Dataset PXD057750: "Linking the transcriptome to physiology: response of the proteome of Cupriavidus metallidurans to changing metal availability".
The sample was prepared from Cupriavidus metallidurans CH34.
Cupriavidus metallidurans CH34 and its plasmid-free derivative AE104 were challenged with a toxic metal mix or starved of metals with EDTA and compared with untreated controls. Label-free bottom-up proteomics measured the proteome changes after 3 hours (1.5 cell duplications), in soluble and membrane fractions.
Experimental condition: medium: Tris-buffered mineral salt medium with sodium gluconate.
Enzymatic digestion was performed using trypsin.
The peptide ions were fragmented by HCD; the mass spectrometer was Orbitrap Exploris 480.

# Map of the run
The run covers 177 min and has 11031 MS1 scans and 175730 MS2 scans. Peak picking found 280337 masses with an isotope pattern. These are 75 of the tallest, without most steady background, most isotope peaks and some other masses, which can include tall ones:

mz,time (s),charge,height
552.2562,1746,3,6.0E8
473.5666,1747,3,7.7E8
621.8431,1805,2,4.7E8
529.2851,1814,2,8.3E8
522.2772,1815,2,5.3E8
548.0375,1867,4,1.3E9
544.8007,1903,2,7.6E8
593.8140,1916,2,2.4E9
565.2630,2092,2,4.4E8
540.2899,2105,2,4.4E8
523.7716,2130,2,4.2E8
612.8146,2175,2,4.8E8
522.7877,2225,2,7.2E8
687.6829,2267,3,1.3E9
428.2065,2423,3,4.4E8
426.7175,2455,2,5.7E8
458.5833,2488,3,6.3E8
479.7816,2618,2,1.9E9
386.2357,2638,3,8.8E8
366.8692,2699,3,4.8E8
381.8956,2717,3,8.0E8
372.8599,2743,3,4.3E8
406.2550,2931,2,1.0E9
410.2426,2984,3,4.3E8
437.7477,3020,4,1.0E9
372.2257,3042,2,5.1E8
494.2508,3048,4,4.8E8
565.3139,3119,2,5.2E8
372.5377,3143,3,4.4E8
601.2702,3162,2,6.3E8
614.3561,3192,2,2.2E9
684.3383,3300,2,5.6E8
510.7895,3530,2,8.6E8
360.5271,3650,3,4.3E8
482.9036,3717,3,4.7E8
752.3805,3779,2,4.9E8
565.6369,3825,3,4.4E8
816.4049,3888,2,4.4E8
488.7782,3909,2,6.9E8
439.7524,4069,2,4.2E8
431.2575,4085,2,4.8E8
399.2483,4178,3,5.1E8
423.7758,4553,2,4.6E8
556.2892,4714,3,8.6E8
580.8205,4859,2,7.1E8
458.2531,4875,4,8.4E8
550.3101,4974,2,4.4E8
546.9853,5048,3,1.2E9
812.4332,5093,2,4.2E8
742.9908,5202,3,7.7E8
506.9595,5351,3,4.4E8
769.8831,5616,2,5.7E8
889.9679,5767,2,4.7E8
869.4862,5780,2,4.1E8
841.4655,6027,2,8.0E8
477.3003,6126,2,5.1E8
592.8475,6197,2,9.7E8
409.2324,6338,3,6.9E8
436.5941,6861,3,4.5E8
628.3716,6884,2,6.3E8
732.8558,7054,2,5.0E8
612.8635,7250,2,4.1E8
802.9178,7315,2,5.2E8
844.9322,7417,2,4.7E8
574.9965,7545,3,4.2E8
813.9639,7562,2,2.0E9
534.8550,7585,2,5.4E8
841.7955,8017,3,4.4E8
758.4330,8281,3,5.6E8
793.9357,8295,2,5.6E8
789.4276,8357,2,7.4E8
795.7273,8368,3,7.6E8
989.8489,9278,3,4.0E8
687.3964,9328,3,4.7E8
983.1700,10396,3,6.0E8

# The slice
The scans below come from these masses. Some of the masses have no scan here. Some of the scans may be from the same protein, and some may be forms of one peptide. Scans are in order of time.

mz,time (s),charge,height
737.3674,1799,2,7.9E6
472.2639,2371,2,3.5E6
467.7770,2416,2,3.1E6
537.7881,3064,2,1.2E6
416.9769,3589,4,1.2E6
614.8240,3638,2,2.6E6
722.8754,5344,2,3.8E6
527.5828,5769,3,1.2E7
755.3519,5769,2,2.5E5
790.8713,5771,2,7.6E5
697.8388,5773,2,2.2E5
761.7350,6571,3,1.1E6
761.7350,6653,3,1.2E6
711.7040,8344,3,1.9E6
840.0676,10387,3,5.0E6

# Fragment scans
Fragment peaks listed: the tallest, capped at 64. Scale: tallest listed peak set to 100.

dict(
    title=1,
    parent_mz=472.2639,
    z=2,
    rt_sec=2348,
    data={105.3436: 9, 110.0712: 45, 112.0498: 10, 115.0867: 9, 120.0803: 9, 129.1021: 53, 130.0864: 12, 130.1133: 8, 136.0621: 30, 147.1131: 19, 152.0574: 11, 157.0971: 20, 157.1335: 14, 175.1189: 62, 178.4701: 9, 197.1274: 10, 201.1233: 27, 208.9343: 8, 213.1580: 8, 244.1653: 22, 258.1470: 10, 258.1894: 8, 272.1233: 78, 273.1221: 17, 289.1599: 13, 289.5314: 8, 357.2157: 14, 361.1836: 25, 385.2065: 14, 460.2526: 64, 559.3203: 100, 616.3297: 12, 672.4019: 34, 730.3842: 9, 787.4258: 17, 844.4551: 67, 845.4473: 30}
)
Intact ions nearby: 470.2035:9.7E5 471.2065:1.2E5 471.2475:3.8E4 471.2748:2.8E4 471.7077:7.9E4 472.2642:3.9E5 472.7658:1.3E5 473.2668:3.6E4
Fragment matches: 175.12 (y1), 361.18 (y3), 460.25 (y4), 559.32 (y5), 672.40 (y6), 787.43 (y7), 844.46 (y8), 157.10 (b2), 272.12 (b3), 385.21 (b4), 273.12 (y2-NH3), 129.10 (a2), 357.22 (a4), 213.16 (internal IV)
Candidates:
  VGDIVVADR, probability 0.99
Protein: adenosylhomocysteine nucleosidase (mtnN, Q1LIF6)

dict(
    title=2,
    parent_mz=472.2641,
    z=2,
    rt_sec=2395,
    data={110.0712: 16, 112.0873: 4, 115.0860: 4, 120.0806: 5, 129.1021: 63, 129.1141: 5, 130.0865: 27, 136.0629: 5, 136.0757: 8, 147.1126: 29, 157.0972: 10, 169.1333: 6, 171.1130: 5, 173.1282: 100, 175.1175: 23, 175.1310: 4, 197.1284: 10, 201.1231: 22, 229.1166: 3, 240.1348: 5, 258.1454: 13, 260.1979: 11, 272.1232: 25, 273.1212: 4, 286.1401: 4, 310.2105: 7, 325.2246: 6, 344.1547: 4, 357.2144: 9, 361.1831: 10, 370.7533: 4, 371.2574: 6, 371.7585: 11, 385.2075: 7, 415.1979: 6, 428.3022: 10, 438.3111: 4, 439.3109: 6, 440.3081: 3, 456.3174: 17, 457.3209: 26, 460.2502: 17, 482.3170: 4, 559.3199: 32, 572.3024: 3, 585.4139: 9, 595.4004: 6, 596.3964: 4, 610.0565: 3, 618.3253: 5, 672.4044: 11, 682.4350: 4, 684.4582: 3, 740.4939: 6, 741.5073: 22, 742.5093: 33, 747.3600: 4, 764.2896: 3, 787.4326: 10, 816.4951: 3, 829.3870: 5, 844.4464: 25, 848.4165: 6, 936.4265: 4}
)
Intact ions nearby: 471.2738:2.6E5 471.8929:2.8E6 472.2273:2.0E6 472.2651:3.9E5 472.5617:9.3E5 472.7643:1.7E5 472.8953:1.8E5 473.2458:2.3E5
Same precursor as scan 1. The peaks in common include that scan's b4, y1, y3, y4, y5, y6, y7 and y8.
Fragment matches: 175.12 (y1), 361.18 (y3), 460.25 (y4), 559.32 (y5), 672.40 (y6), 787.43 (y7), 844.45 (y8), 157.10 (b2), 272.12 (b3), 385.21 (b4), 273.12 (y2-NH3), 344.15 (y3-NH3), 129.10 (a2), 357.21 (a4), 286.14 (internal GDI), 112.09 (immonium R-NH3), 129.11 (immonium R)
Candidates:
  VGDIVVADR, probability 0.99
Protein: adenosylhomocysteine nucleosidase (mtnN, Q1LIF6)

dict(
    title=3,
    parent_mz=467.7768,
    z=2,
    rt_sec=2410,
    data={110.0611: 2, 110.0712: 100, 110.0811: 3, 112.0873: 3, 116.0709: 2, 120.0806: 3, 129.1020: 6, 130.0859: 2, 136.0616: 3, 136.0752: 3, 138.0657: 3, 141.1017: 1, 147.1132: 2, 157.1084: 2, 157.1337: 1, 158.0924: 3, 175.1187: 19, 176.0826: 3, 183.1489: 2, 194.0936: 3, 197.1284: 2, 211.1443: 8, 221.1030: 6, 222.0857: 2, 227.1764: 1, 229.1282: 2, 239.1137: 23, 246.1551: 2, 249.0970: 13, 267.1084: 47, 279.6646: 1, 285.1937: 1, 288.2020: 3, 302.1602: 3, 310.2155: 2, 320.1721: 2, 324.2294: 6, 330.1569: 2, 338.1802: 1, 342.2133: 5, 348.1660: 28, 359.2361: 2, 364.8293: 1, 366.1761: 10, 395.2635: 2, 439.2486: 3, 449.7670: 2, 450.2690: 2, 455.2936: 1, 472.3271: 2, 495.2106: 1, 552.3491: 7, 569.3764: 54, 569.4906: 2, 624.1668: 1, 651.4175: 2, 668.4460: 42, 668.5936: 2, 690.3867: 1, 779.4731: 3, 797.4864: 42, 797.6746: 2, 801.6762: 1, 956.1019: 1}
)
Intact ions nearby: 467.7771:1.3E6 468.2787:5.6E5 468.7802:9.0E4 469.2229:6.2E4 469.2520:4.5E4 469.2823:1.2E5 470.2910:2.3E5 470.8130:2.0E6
Fragment matches: 175.12 (y1), 246.16 (y2), 359.24 (y3), 472.33 (y4), 569.38 (y5), 285.19 (y5^2+), 668.45 (y6), 797.49 (y7), 267.11 (b2), 366.18 (b3), 157.11 (y1-H2O), 158.09 (y1-NH3), 229.13 (y2-NH3), 342.21 (y3-NH3), 455.29 (y4-NH3), 552.35 (y5-NH3), 651.42 (y6-NH3), 779.47 (y7-H2O), 249.10 (b2-H2O), 348.17 (b3-H2O), 239.11 (a2), 338.18 (a3), 183.15 (internal PL-CO), 197.13 (internal VP), 211.14 (internal PL), 227.18 (internal LL), 324.23 (internal PLL), 395.26 (internal PLLA), 110.07 (immonium H), 112.09 (immonium R-NH3)
Candidates:
  HEVPLLAR, probability 0.99
Protein: adenosylhomocysteine nucleosidase (mtnN, Q1LIF6)

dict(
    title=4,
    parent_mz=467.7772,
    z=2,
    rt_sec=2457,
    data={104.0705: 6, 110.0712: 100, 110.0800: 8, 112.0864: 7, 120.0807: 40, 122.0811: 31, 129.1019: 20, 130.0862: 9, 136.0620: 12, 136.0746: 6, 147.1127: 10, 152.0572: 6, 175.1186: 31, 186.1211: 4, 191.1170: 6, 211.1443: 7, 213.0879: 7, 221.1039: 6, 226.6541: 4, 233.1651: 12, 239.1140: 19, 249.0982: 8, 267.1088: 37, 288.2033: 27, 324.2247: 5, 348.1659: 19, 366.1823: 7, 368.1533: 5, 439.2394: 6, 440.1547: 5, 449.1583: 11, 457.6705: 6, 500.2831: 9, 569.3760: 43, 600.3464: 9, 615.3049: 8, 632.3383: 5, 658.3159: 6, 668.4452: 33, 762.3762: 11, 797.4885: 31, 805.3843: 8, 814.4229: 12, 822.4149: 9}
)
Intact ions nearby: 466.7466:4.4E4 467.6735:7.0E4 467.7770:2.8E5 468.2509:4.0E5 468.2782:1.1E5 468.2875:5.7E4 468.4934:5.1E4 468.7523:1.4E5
Same precursor as scan 3. The peaks in common include that scan's b2, y1, y5, y6 and y7.
Fragment matches: 175.12 (y1), 569.38 (y5), 668.45 (y6), 797.49 (y7), 267.11 (b2), 249.10 (b2-H2O), 348.17 (b3-H2O), 239.11 (a2), 211.14 (internal PL), 110.07 (immonium H), 112.09 (immonium R-NH3)
Candidates:
  HEVPLLAR, probability 0.98
Protein: adenosylhomocysteine nucleosidase (mtnN, Q1LIF6)

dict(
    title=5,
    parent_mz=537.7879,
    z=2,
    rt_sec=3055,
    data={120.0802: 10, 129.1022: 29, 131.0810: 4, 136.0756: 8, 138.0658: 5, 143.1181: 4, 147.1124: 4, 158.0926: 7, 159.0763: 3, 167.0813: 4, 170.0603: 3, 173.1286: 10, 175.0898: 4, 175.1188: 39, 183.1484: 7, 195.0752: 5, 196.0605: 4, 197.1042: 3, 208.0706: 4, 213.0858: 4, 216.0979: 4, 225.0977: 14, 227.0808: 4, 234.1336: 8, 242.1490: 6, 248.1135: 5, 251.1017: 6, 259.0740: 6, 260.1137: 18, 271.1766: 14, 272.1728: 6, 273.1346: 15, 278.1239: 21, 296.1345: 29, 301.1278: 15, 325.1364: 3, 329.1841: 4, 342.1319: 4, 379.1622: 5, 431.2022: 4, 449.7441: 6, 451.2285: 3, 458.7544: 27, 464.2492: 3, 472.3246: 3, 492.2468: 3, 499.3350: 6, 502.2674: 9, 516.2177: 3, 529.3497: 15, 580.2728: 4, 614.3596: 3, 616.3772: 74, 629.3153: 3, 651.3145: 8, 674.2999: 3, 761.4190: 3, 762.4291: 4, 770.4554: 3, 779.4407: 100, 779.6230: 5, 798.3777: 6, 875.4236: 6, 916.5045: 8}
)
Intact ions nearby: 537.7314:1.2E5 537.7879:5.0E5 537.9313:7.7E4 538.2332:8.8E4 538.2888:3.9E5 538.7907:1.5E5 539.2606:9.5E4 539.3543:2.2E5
Fragment matches: 175.12 (y1), 472.32 (y4), 529.35 (y5), 616.38 (y6), 779.44 (y7), 916.50 (y8), 458.75 (y8^2+), 502.27 (y9^2+), 159.08 (b2), 296.13 (b3), 158.09 (y1-NH3), 271.18 (y2-NH3), 761.42 (y7-H2O), 449.74 (y8-H2O^2+), 278.12 (b3-H2O), 131.08 (a2), 197.10 (internal SH-CO), 216.10 (internal SGA), 225.10 (internal SH), 242.15 (internal GAI), 251.10 (internal YS), 273.13 (internal HY-CO), 301.13 (internal HY), 329.18 (internal SGAI), 379.16 (internal YSGA), 136.08 (immonium Y)
Candidates:
  ASHYSGAILR, probability 0.99
Protein: adenosylhomocysteine nucleosidase (mtnN, Q1LIF6)

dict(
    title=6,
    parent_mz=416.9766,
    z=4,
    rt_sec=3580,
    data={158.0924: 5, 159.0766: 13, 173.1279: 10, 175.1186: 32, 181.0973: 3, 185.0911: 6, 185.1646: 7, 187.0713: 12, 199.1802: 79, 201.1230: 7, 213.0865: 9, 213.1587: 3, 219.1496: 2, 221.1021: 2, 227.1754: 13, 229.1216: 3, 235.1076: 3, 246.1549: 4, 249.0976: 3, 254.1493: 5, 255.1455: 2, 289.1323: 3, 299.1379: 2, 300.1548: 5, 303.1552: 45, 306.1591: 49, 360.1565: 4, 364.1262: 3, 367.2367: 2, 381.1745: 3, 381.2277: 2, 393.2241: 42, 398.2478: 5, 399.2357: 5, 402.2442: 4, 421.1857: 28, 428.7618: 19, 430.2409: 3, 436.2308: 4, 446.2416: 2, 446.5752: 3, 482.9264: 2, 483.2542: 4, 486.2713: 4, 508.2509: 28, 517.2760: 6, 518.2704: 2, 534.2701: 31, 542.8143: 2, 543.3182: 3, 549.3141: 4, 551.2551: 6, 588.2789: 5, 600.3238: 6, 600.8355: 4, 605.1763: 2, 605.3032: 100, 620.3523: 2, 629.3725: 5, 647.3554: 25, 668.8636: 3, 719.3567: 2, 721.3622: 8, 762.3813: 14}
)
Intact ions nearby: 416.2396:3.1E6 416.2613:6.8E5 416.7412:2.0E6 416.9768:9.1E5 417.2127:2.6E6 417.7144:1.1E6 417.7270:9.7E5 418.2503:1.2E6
Fragment matches: 175.12 (y1), 629.37 (y5), 428.76 (y7^2+), 486.27 (y8^2+), 542.81 (y9^2+), 600.32 (y10^2+), 668.86 (y11^2+), 446.24 (y11^3+), 201.12 (b2), 158.09 (y1-NH3), 255.15 (y2-NH3), 173.13 (a2), 446.58 (y11^3+ iso1), 543.32 (y9^2+ iso1)
Candidates:
  TVQHDLDARPLFPR, probability 0.90
Protein: adenosylhomocysteine nucleosidase (mtnN, Q1LIF6)

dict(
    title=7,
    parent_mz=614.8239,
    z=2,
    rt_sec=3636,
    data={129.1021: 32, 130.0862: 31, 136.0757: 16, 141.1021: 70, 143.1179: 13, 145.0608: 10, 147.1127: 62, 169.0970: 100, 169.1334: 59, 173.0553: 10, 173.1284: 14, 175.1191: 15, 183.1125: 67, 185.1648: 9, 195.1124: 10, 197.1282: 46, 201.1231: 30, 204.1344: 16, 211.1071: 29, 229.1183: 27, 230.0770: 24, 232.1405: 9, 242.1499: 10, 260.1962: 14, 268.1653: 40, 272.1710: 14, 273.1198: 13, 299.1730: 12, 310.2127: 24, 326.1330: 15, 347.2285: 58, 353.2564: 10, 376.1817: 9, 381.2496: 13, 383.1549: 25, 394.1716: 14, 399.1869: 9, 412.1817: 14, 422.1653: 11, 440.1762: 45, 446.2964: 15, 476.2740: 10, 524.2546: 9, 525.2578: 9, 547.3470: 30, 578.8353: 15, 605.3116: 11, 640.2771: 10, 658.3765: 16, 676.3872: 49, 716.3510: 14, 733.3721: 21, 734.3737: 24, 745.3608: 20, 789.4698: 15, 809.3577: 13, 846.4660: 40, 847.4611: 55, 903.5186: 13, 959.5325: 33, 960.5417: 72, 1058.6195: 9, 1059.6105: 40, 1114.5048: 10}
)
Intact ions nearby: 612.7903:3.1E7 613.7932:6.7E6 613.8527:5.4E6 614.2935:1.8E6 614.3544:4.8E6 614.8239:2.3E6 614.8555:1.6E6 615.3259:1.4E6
Fragment matches: 175.12 (y1), 272.17 (y2), 676.39 (y5), 903.52 (y7), 960.54 (y8), 326.13 (b3), 658.38 (y5-H2O)
Candidates:
  MHGARTFRPR, probability 0.35
  anything else, probability 0.65
Protein: adenosylhomocysteine nucleosidase (mtnN, Q1LIF6), if the peptide is right
Probable co-eluting peptide: APVLLQEETVK, 2+, precursor 613.85. Ions: 147.11 (y1), 169.10 (b2), 268.17 (b3), 347.23 (y3), 381.25 (b4), 476.27 (y4), 605.31 (y5), 733.37 (y6), 959.53 (y8)

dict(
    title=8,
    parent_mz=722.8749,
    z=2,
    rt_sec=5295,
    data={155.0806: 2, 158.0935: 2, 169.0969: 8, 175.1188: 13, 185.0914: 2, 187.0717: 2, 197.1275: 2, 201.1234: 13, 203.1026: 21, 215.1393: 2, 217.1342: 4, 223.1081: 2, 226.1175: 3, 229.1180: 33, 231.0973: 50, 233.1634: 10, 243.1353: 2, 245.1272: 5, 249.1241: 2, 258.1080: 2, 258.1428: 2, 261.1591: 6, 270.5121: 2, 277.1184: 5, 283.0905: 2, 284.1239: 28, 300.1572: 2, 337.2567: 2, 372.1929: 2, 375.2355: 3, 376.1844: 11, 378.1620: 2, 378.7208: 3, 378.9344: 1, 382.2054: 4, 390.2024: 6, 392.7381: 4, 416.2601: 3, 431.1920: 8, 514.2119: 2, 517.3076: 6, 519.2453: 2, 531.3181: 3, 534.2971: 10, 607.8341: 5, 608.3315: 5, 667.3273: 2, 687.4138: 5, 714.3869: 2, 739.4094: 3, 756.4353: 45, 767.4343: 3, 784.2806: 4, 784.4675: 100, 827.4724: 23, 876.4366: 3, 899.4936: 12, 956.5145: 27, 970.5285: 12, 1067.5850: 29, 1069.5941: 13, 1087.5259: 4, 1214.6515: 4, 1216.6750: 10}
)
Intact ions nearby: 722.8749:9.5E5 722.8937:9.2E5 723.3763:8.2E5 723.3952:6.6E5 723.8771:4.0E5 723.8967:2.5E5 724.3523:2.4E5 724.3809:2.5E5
Fragment matches: 175.12 (y1), 416.26 (y4), 517.31 (y5), 687.41 (y7), 784.47 (y8), 392.74 (y8^2+), 899.49 (y9), 970.53 (y10), 1067.59 (y11), 534.30 (y11^2+), 1214.65 (y12), 607.83 (y12^2+), 231.10 (b2), 378.16 (b3), 158.09 (y1-NH3), 767.43 (y8-NH3), 203.10 (a2), 155.08 (internal PG), 169.10 (internal PA), 187.07 (internal AD), 197.13 (internal LT-H2O), 215.14 (internal LT), 217.13 (internal FP-CO), 245.13 (internal FP), 249.12 (internal EF-CO), 277.12 (internal EF), 284.12 (internal PAD), 431.19 (internal FPAD), 608.33 (y12^2+ iso1)
Candidates:
  TEFPADPGLTGALR, probability 0.99
Protein: adenosylhomocysteine nucleosidase (mtnN, Q1LIF6)
Probable co-eluting peptide: VEFLEAPQGVTVR, 2+, precursor 722.89. Ions: 229.12 (b2), 375.24 (y3), 376.18 (b3), 756.44 (y7), 827.47 (y8), 956.51 (y9), 1069.59 (y10), 1216.68 (y11)

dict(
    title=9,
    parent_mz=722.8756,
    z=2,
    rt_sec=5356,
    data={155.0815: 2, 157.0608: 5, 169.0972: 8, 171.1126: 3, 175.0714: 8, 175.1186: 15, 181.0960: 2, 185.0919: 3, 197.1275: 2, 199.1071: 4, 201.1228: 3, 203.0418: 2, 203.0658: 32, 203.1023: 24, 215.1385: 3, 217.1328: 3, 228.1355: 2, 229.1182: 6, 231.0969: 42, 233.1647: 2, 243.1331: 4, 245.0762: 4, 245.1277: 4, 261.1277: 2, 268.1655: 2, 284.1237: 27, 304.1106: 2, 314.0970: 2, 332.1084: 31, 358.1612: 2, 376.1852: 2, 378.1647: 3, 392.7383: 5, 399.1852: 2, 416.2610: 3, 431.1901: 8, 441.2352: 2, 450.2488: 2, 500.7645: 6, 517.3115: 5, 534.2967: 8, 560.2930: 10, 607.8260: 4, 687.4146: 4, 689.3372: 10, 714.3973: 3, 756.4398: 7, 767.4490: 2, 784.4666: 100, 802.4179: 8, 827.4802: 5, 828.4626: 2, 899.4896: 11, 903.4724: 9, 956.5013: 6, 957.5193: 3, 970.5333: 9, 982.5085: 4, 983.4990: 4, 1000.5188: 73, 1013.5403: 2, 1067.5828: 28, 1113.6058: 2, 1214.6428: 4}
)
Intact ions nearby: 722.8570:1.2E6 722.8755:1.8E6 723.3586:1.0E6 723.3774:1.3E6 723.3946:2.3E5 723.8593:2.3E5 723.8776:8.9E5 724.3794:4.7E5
Same precursor as scan 8. The peaks in common include scan 8's y8, y8^2+, y9, y10, y11, y11^2+, y12 and y12^2+.
Fragment matches: 175.12 (y1), 416.26 (y4), 517.31 (y5), 687.41 (y7), 784.47 (y8), 392.74 (y8^2+), 899.49 (y9), 450.25 (y9^2+), 970.53 (y10), 1067.58 (y11), 534.30 (y11^2+), 1214.64 (y12), 607.83 (y12^2+), 231.10 (b2), 378.16 (b3), 767.45 (y8-NH3), 203.10 (a2), 155.08 (internal PG), 169.10 (internal PA), 171.11 (internal GL), 197.13 (internal LT-H2O), 215.14 (internal LT), 217.13 (internal FP-CO), 245.13 (internal FP), 268.17 (internal PGL), 284.12 (internal PAD), 431.19 (internal FPAD)
Candidates:
  TEFPADPGLTGALR, probability 0.99
Protein: adenosylhomocysteine nucleosidase (mtnN, Q1LIF6)
Probable co-eluting peptide: SDELPTLEAQWR, 2+, precursor 722.86. Ions: 203.07 (b2), 332.11 (b3), 560.29 (y4), 689.34 (y5), 802.42 (y6), 903.47 (y7), 1000.52 (y8), 1113.61 (y9)

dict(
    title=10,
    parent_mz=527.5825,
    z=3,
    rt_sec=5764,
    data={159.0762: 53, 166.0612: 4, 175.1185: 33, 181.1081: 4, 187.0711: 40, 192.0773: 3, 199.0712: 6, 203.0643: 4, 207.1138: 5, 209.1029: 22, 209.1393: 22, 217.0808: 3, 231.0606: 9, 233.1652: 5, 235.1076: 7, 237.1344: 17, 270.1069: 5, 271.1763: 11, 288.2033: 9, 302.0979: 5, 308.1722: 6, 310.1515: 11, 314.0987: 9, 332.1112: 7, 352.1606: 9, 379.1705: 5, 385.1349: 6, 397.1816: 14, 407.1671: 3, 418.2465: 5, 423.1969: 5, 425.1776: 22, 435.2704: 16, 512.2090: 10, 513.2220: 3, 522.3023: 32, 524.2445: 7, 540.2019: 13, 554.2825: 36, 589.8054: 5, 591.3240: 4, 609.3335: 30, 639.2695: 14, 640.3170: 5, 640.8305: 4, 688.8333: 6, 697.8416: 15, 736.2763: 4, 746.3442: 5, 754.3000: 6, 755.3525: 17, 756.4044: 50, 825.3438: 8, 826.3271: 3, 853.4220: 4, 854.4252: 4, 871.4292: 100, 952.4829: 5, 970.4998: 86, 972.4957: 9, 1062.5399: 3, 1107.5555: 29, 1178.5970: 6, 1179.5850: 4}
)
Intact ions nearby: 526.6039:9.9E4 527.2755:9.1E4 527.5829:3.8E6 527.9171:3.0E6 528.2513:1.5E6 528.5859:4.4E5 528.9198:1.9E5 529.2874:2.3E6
Fragment matches: 175.12 (y1), 288.20 (y2), 435.27 (y3), 522.30 (y4), 609.33 (y5), 756.40 (y6), 871.43 (y7), 970.50 (y8), 1107.56 (y9), 554.28 (y9^2+), 1178.60 (y10), 589.81 (y10^2+), 697.84 (y12^2+), 755.35 (y13^2+), 187.07 (b2), 302.10 (b3), 825.34 (b8), 271.18 (y2-NH3), 418.25 (y3-NH3), 591.32 (y5-H2O), 853.42 (y7-H2O), 952.48 (y8-H2O), 688.83 (y12-H2O^2+), 746.34 (y13-H2O^2+), 385.13 (b4-H2O), 159.08 (a2), 181.11 (internal AH-CO), 199.07 (internal DT-H2O), 203.06 (internal DD-CO), 207.11 (internal FS-CO), 209.10 (internal AH), 209.14 (internal HV-CO), 217.08 (internal DT), 231.06 (internal DD), 235.11 (internal FS), 237.13 (internal HV), 308.17 (internal AHV), 310.15 (internal TAH), 314.10 (internal DDT-H2O), 332.11 (internal DDT), 352.16 (internal HVD), 423.20 (internal AHVD), 425.18 (internal DTAH), 854.43 (y7-H2O iso1)
Candidates:
  ADDTAHVDFSSFLR, probability 0.99
Protein: adenosylhomocysteine nucleosidase (mtnN, Q1LIF6)

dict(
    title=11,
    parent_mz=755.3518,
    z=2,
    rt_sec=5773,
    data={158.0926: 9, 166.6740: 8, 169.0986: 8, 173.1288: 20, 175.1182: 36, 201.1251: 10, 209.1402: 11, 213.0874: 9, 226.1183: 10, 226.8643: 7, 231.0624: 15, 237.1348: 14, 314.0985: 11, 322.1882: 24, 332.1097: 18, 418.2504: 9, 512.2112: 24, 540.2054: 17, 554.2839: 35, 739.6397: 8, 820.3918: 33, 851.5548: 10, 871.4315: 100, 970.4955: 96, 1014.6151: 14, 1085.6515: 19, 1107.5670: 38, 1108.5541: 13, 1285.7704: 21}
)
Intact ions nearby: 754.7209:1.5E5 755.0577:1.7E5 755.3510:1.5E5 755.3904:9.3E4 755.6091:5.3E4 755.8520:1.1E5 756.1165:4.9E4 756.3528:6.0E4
Compared with scan 10, the neutral mass is about 71.04 Da lighter. The two peak together, so the shorter may have broken off the longer in the ion source. Recurring here: that scan's y1, y7, y8, y9 and y9^2+. Shifted by that mass: that scan's b3 to 231.06 (b2 here).
Fragment matches: 175.12 (y1), 871.43 (y7), 970.50 (y8), 1107.57 (y9), 554.28 (y9^2+), 231.06 (b2), 332.11 (b3), 540.21 (b5), 158.09 (y1-NH3), 418.25 (y3-NH3), 314.10 (b3-H2O), 512.21 (a5), 209.14 (internal HV-CO), 237.13 (internal HV)
Candidates:
  DDTAHVDFSSFLR, probability 0.99
Protein: adenosylhomocysteine nucleosidase (mtnN, Q1LIF6)

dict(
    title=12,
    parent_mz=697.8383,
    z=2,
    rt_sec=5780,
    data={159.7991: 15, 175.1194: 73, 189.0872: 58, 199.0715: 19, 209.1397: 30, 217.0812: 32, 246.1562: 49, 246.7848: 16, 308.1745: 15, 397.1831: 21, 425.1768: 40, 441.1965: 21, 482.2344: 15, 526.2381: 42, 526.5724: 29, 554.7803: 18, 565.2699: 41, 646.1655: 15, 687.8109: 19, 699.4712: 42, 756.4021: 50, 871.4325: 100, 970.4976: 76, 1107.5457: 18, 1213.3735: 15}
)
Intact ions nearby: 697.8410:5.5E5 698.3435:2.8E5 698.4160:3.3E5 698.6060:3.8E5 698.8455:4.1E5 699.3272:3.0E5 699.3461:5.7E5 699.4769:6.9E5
Against scan 11, the neutral mass is about 115.03 Da lighter. Shared peaks include that scan's y1, y7, y8 and y9. Moved by the same mass: that scan's b3 to 217.08 (b2 here), b5 to 425.18 (b4 here).
Fragment matches: 175.12 (y1), 756.40 (y6), 871.43 (y7), 970.50 (y8), 1107.55 (y9), 217.08 (b2), 425.18 (b4), 199.07 (b2-H2O), 189.09 (a2), 397.18 (a4)
Candidates:
  DTAHVDFSSFLR, probability 0.99
Protein: adenosylhomocysteine nucleosidase (mtnN, Q1LIF6)

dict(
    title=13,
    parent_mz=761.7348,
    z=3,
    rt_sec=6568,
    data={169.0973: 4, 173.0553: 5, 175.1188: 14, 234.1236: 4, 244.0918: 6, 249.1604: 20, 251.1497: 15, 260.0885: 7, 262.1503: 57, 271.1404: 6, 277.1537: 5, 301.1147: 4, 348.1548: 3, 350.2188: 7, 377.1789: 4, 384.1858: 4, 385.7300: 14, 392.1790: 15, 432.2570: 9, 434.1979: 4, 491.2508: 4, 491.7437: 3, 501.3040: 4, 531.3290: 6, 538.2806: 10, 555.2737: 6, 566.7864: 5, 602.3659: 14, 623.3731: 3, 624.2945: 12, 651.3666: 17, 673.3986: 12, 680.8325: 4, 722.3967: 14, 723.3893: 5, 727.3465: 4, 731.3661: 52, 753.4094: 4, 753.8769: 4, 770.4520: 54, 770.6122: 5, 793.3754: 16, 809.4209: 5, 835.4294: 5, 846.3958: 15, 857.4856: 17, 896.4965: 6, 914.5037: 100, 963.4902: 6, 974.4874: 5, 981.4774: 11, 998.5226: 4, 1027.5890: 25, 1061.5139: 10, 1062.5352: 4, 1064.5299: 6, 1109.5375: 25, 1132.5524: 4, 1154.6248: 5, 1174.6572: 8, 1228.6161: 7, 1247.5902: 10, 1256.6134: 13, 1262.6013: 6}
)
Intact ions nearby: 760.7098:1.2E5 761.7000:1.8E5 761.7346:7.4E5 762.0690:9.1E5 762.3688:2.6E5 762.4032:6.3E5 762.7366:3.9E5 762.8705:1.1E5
Fragment matches: 175.12 (y1), 432.26 (y4), 531.33 (y5), 602.37 (y6), 673.40 (y7), 770.45 (y8), 385.73 (y8^2+), 857.49 (y9), 914.50 (y10), 1027.59 (y11), 1174.66 (y12), 251.15 (b2), 350.22 (b3), 538.28 (b5), 651.37 (b6), 722.40 (b7), 981.48 (b10), 491.25 (b10^2+), 1109.54 (b11), 555.27 (b11^2+), 1256.61 (b12), 896.50 (y10-H2O), 623.37 (a6), 1228.62 (a12), 169.10 (internal PA), 173.06 (internal GD), 244.09 (internal DQ), 260.09 (internal SGD), 301.11 (internal GDQ)
Candidates:
  LHVGMIASGDQFIGSPAAVSGLR, probability 0.99
Protein: adenosylhomocysteine nucleosidase (mtnN, Q1LIF6)
Probable co-eluting peptide: HTM[+15.9949]VLEYNNVTQLEEAFAR, 3+, precursor 761.04. Ions: 727.35 (b6), 835.43 (y7), 963.49 (y8), 1064.53 (y9)

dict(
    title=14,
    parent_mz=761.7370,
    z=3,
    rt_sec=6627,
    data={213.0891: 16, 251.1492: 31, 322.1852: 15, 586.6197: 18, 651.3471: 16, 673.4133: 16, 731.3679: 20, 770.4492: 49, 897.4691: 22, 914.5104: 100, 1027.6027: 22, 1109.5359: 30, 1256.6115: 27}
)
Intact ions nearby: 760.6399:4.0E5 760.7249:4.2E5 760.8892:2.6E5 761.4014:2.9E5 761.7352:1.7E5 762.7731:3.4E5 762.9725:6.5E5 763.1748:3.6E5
Same precursor as scan 13. The peaks in common include that scan's b2, b11, b12, y8, y10 and y11.
Fragment matches: 770.45 (y8), 914.51 (y10), 1027.60 (y11), 251.15 (b2), 1109.54 (b11), 1256.61 (b12), 897.47 (y10-NH3)
Candidates:
  LHVGMIASGDQFIGSPAAVSGLR, probability 0.60
  anything else, probability 0.40
Protein: adenosylhomocysteine nucleosidase (mtnN, Q1LIF6), if the peptide is right

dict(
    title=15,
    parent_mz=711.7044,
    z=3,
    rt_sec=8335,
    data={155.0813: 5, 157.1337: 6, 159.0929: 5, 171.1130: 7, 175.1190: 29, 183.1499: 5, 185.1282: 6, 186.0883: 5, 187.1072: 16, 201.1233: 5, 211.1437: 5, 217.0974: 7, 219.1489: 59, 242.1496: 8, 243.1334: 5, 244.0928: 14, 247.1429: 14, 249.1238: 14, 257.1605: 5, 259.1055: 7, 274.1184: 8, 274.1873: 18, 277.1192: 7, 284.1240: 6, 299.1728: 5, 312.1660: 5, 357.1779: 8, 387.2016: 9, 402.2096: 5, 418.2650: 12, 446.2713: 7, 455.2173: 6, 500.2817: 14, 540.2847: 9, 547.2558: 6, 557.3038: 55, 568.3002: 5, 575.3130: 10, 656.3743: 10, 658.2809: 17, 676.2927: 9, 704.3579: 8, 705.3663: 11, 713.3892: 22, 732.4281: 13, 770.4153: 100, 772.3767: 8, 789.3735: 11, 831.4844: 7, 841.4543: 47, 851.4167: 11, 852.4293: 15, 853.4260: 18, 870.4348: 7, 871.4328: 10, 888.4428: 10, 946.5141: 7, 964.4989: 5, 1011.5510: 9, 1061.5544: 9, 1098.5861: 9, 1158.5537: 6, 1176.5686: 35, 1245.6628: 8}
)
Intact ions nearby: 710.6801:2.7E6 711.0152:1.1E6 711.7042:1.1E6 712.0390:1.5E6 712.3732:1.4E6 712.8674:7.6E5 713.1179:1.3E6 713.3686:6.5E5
Fragment matches: 175.12 (y1), 274.19 (y2), 500.28 (y4), 557.30 (y5), 656.37 (y6), 713.39 (y7), 770.42 (y8), 841.45 (y9), 1011.55 (y11), 1098.59 (y12), 1245.66 (y13), 277.12 (b2), 547.26 (b5), 676.29 (b6), 789.37 (b7), 888.44 (b8), 257.16 (y2-NH3), 540.28 (y5-NH3), 259.11 (b2-H2O), 658.28 (b6-H2O), 870.43 (b8-H2O), 871.43 (b8-NH3), 249.12 (a2), 155.08 (internal GP), 157.13 (internal LA-CO), 171.11 (internal GL), 185.13 (internal LA), 186.09 (internal AGG), 219.15 (internal VF-CO), 242.15 (internal GLA), 243.13 (internal EI), 244.09 (internal NE), 247.14 (internal VF), 284.12 (internal GPE), 299.17 (internal GLAG), 357.18 (internal NEI)
Candidates:
  EFGVNEIVFSGLAGGVGPEVR, probability 0.99
Protein: adenosylhomocysteine nucleosidase (mtnN, Q1LIF6)

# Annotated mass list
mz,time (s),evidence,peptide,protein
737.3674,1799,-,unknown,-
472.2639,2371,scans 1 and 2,VGDIVVADR,mtnN
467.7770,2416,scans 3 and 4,HEVPLLAR,mtnN
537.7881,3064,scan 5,ASHYSGAILR,mtnN
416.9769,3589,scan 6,TVQHDLDARPLFPR,mtnN
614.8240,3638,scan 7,MHGARTFRPR (only a guess),"mtnN, if the peptide is right"
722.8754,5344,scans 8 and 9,TEFPADPGLTGALR,mtnN
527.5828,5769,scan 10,ADDTAHVDFSSFLR,mtnN
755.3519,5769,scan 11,DDTAHVDFSSFLR,mtnN
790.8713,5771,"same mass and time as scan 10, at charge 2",ADDTAHVDFSSFLR,mtnN
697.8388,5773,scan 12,DTAHVDFSSFLR,mtnN
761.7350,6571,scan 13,LHVGMIASGDQFIGSPAAVSGLR,mtnN
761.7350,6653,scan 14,LHVGMIASGDQFIGSPAAVSGLR (uncertain),"mtnN, if the peptide is right"
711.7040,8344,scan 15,EFGVNEIVFSGLAGGVGPEVR,mtnN
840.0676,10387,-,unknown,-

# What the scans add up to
- Scans 1, 2, 3, 4, 5, 6, 8, 9, 10, 11, 12, 13 and 15: 10 peptides of adenosylhomocysteine nucleosidase (mtnN, Q1LIF6). These scans cover residues 98-163, 193-215, 252-265 and 268-277 of its 284 residues. Scans 7 and 14 may belong here too.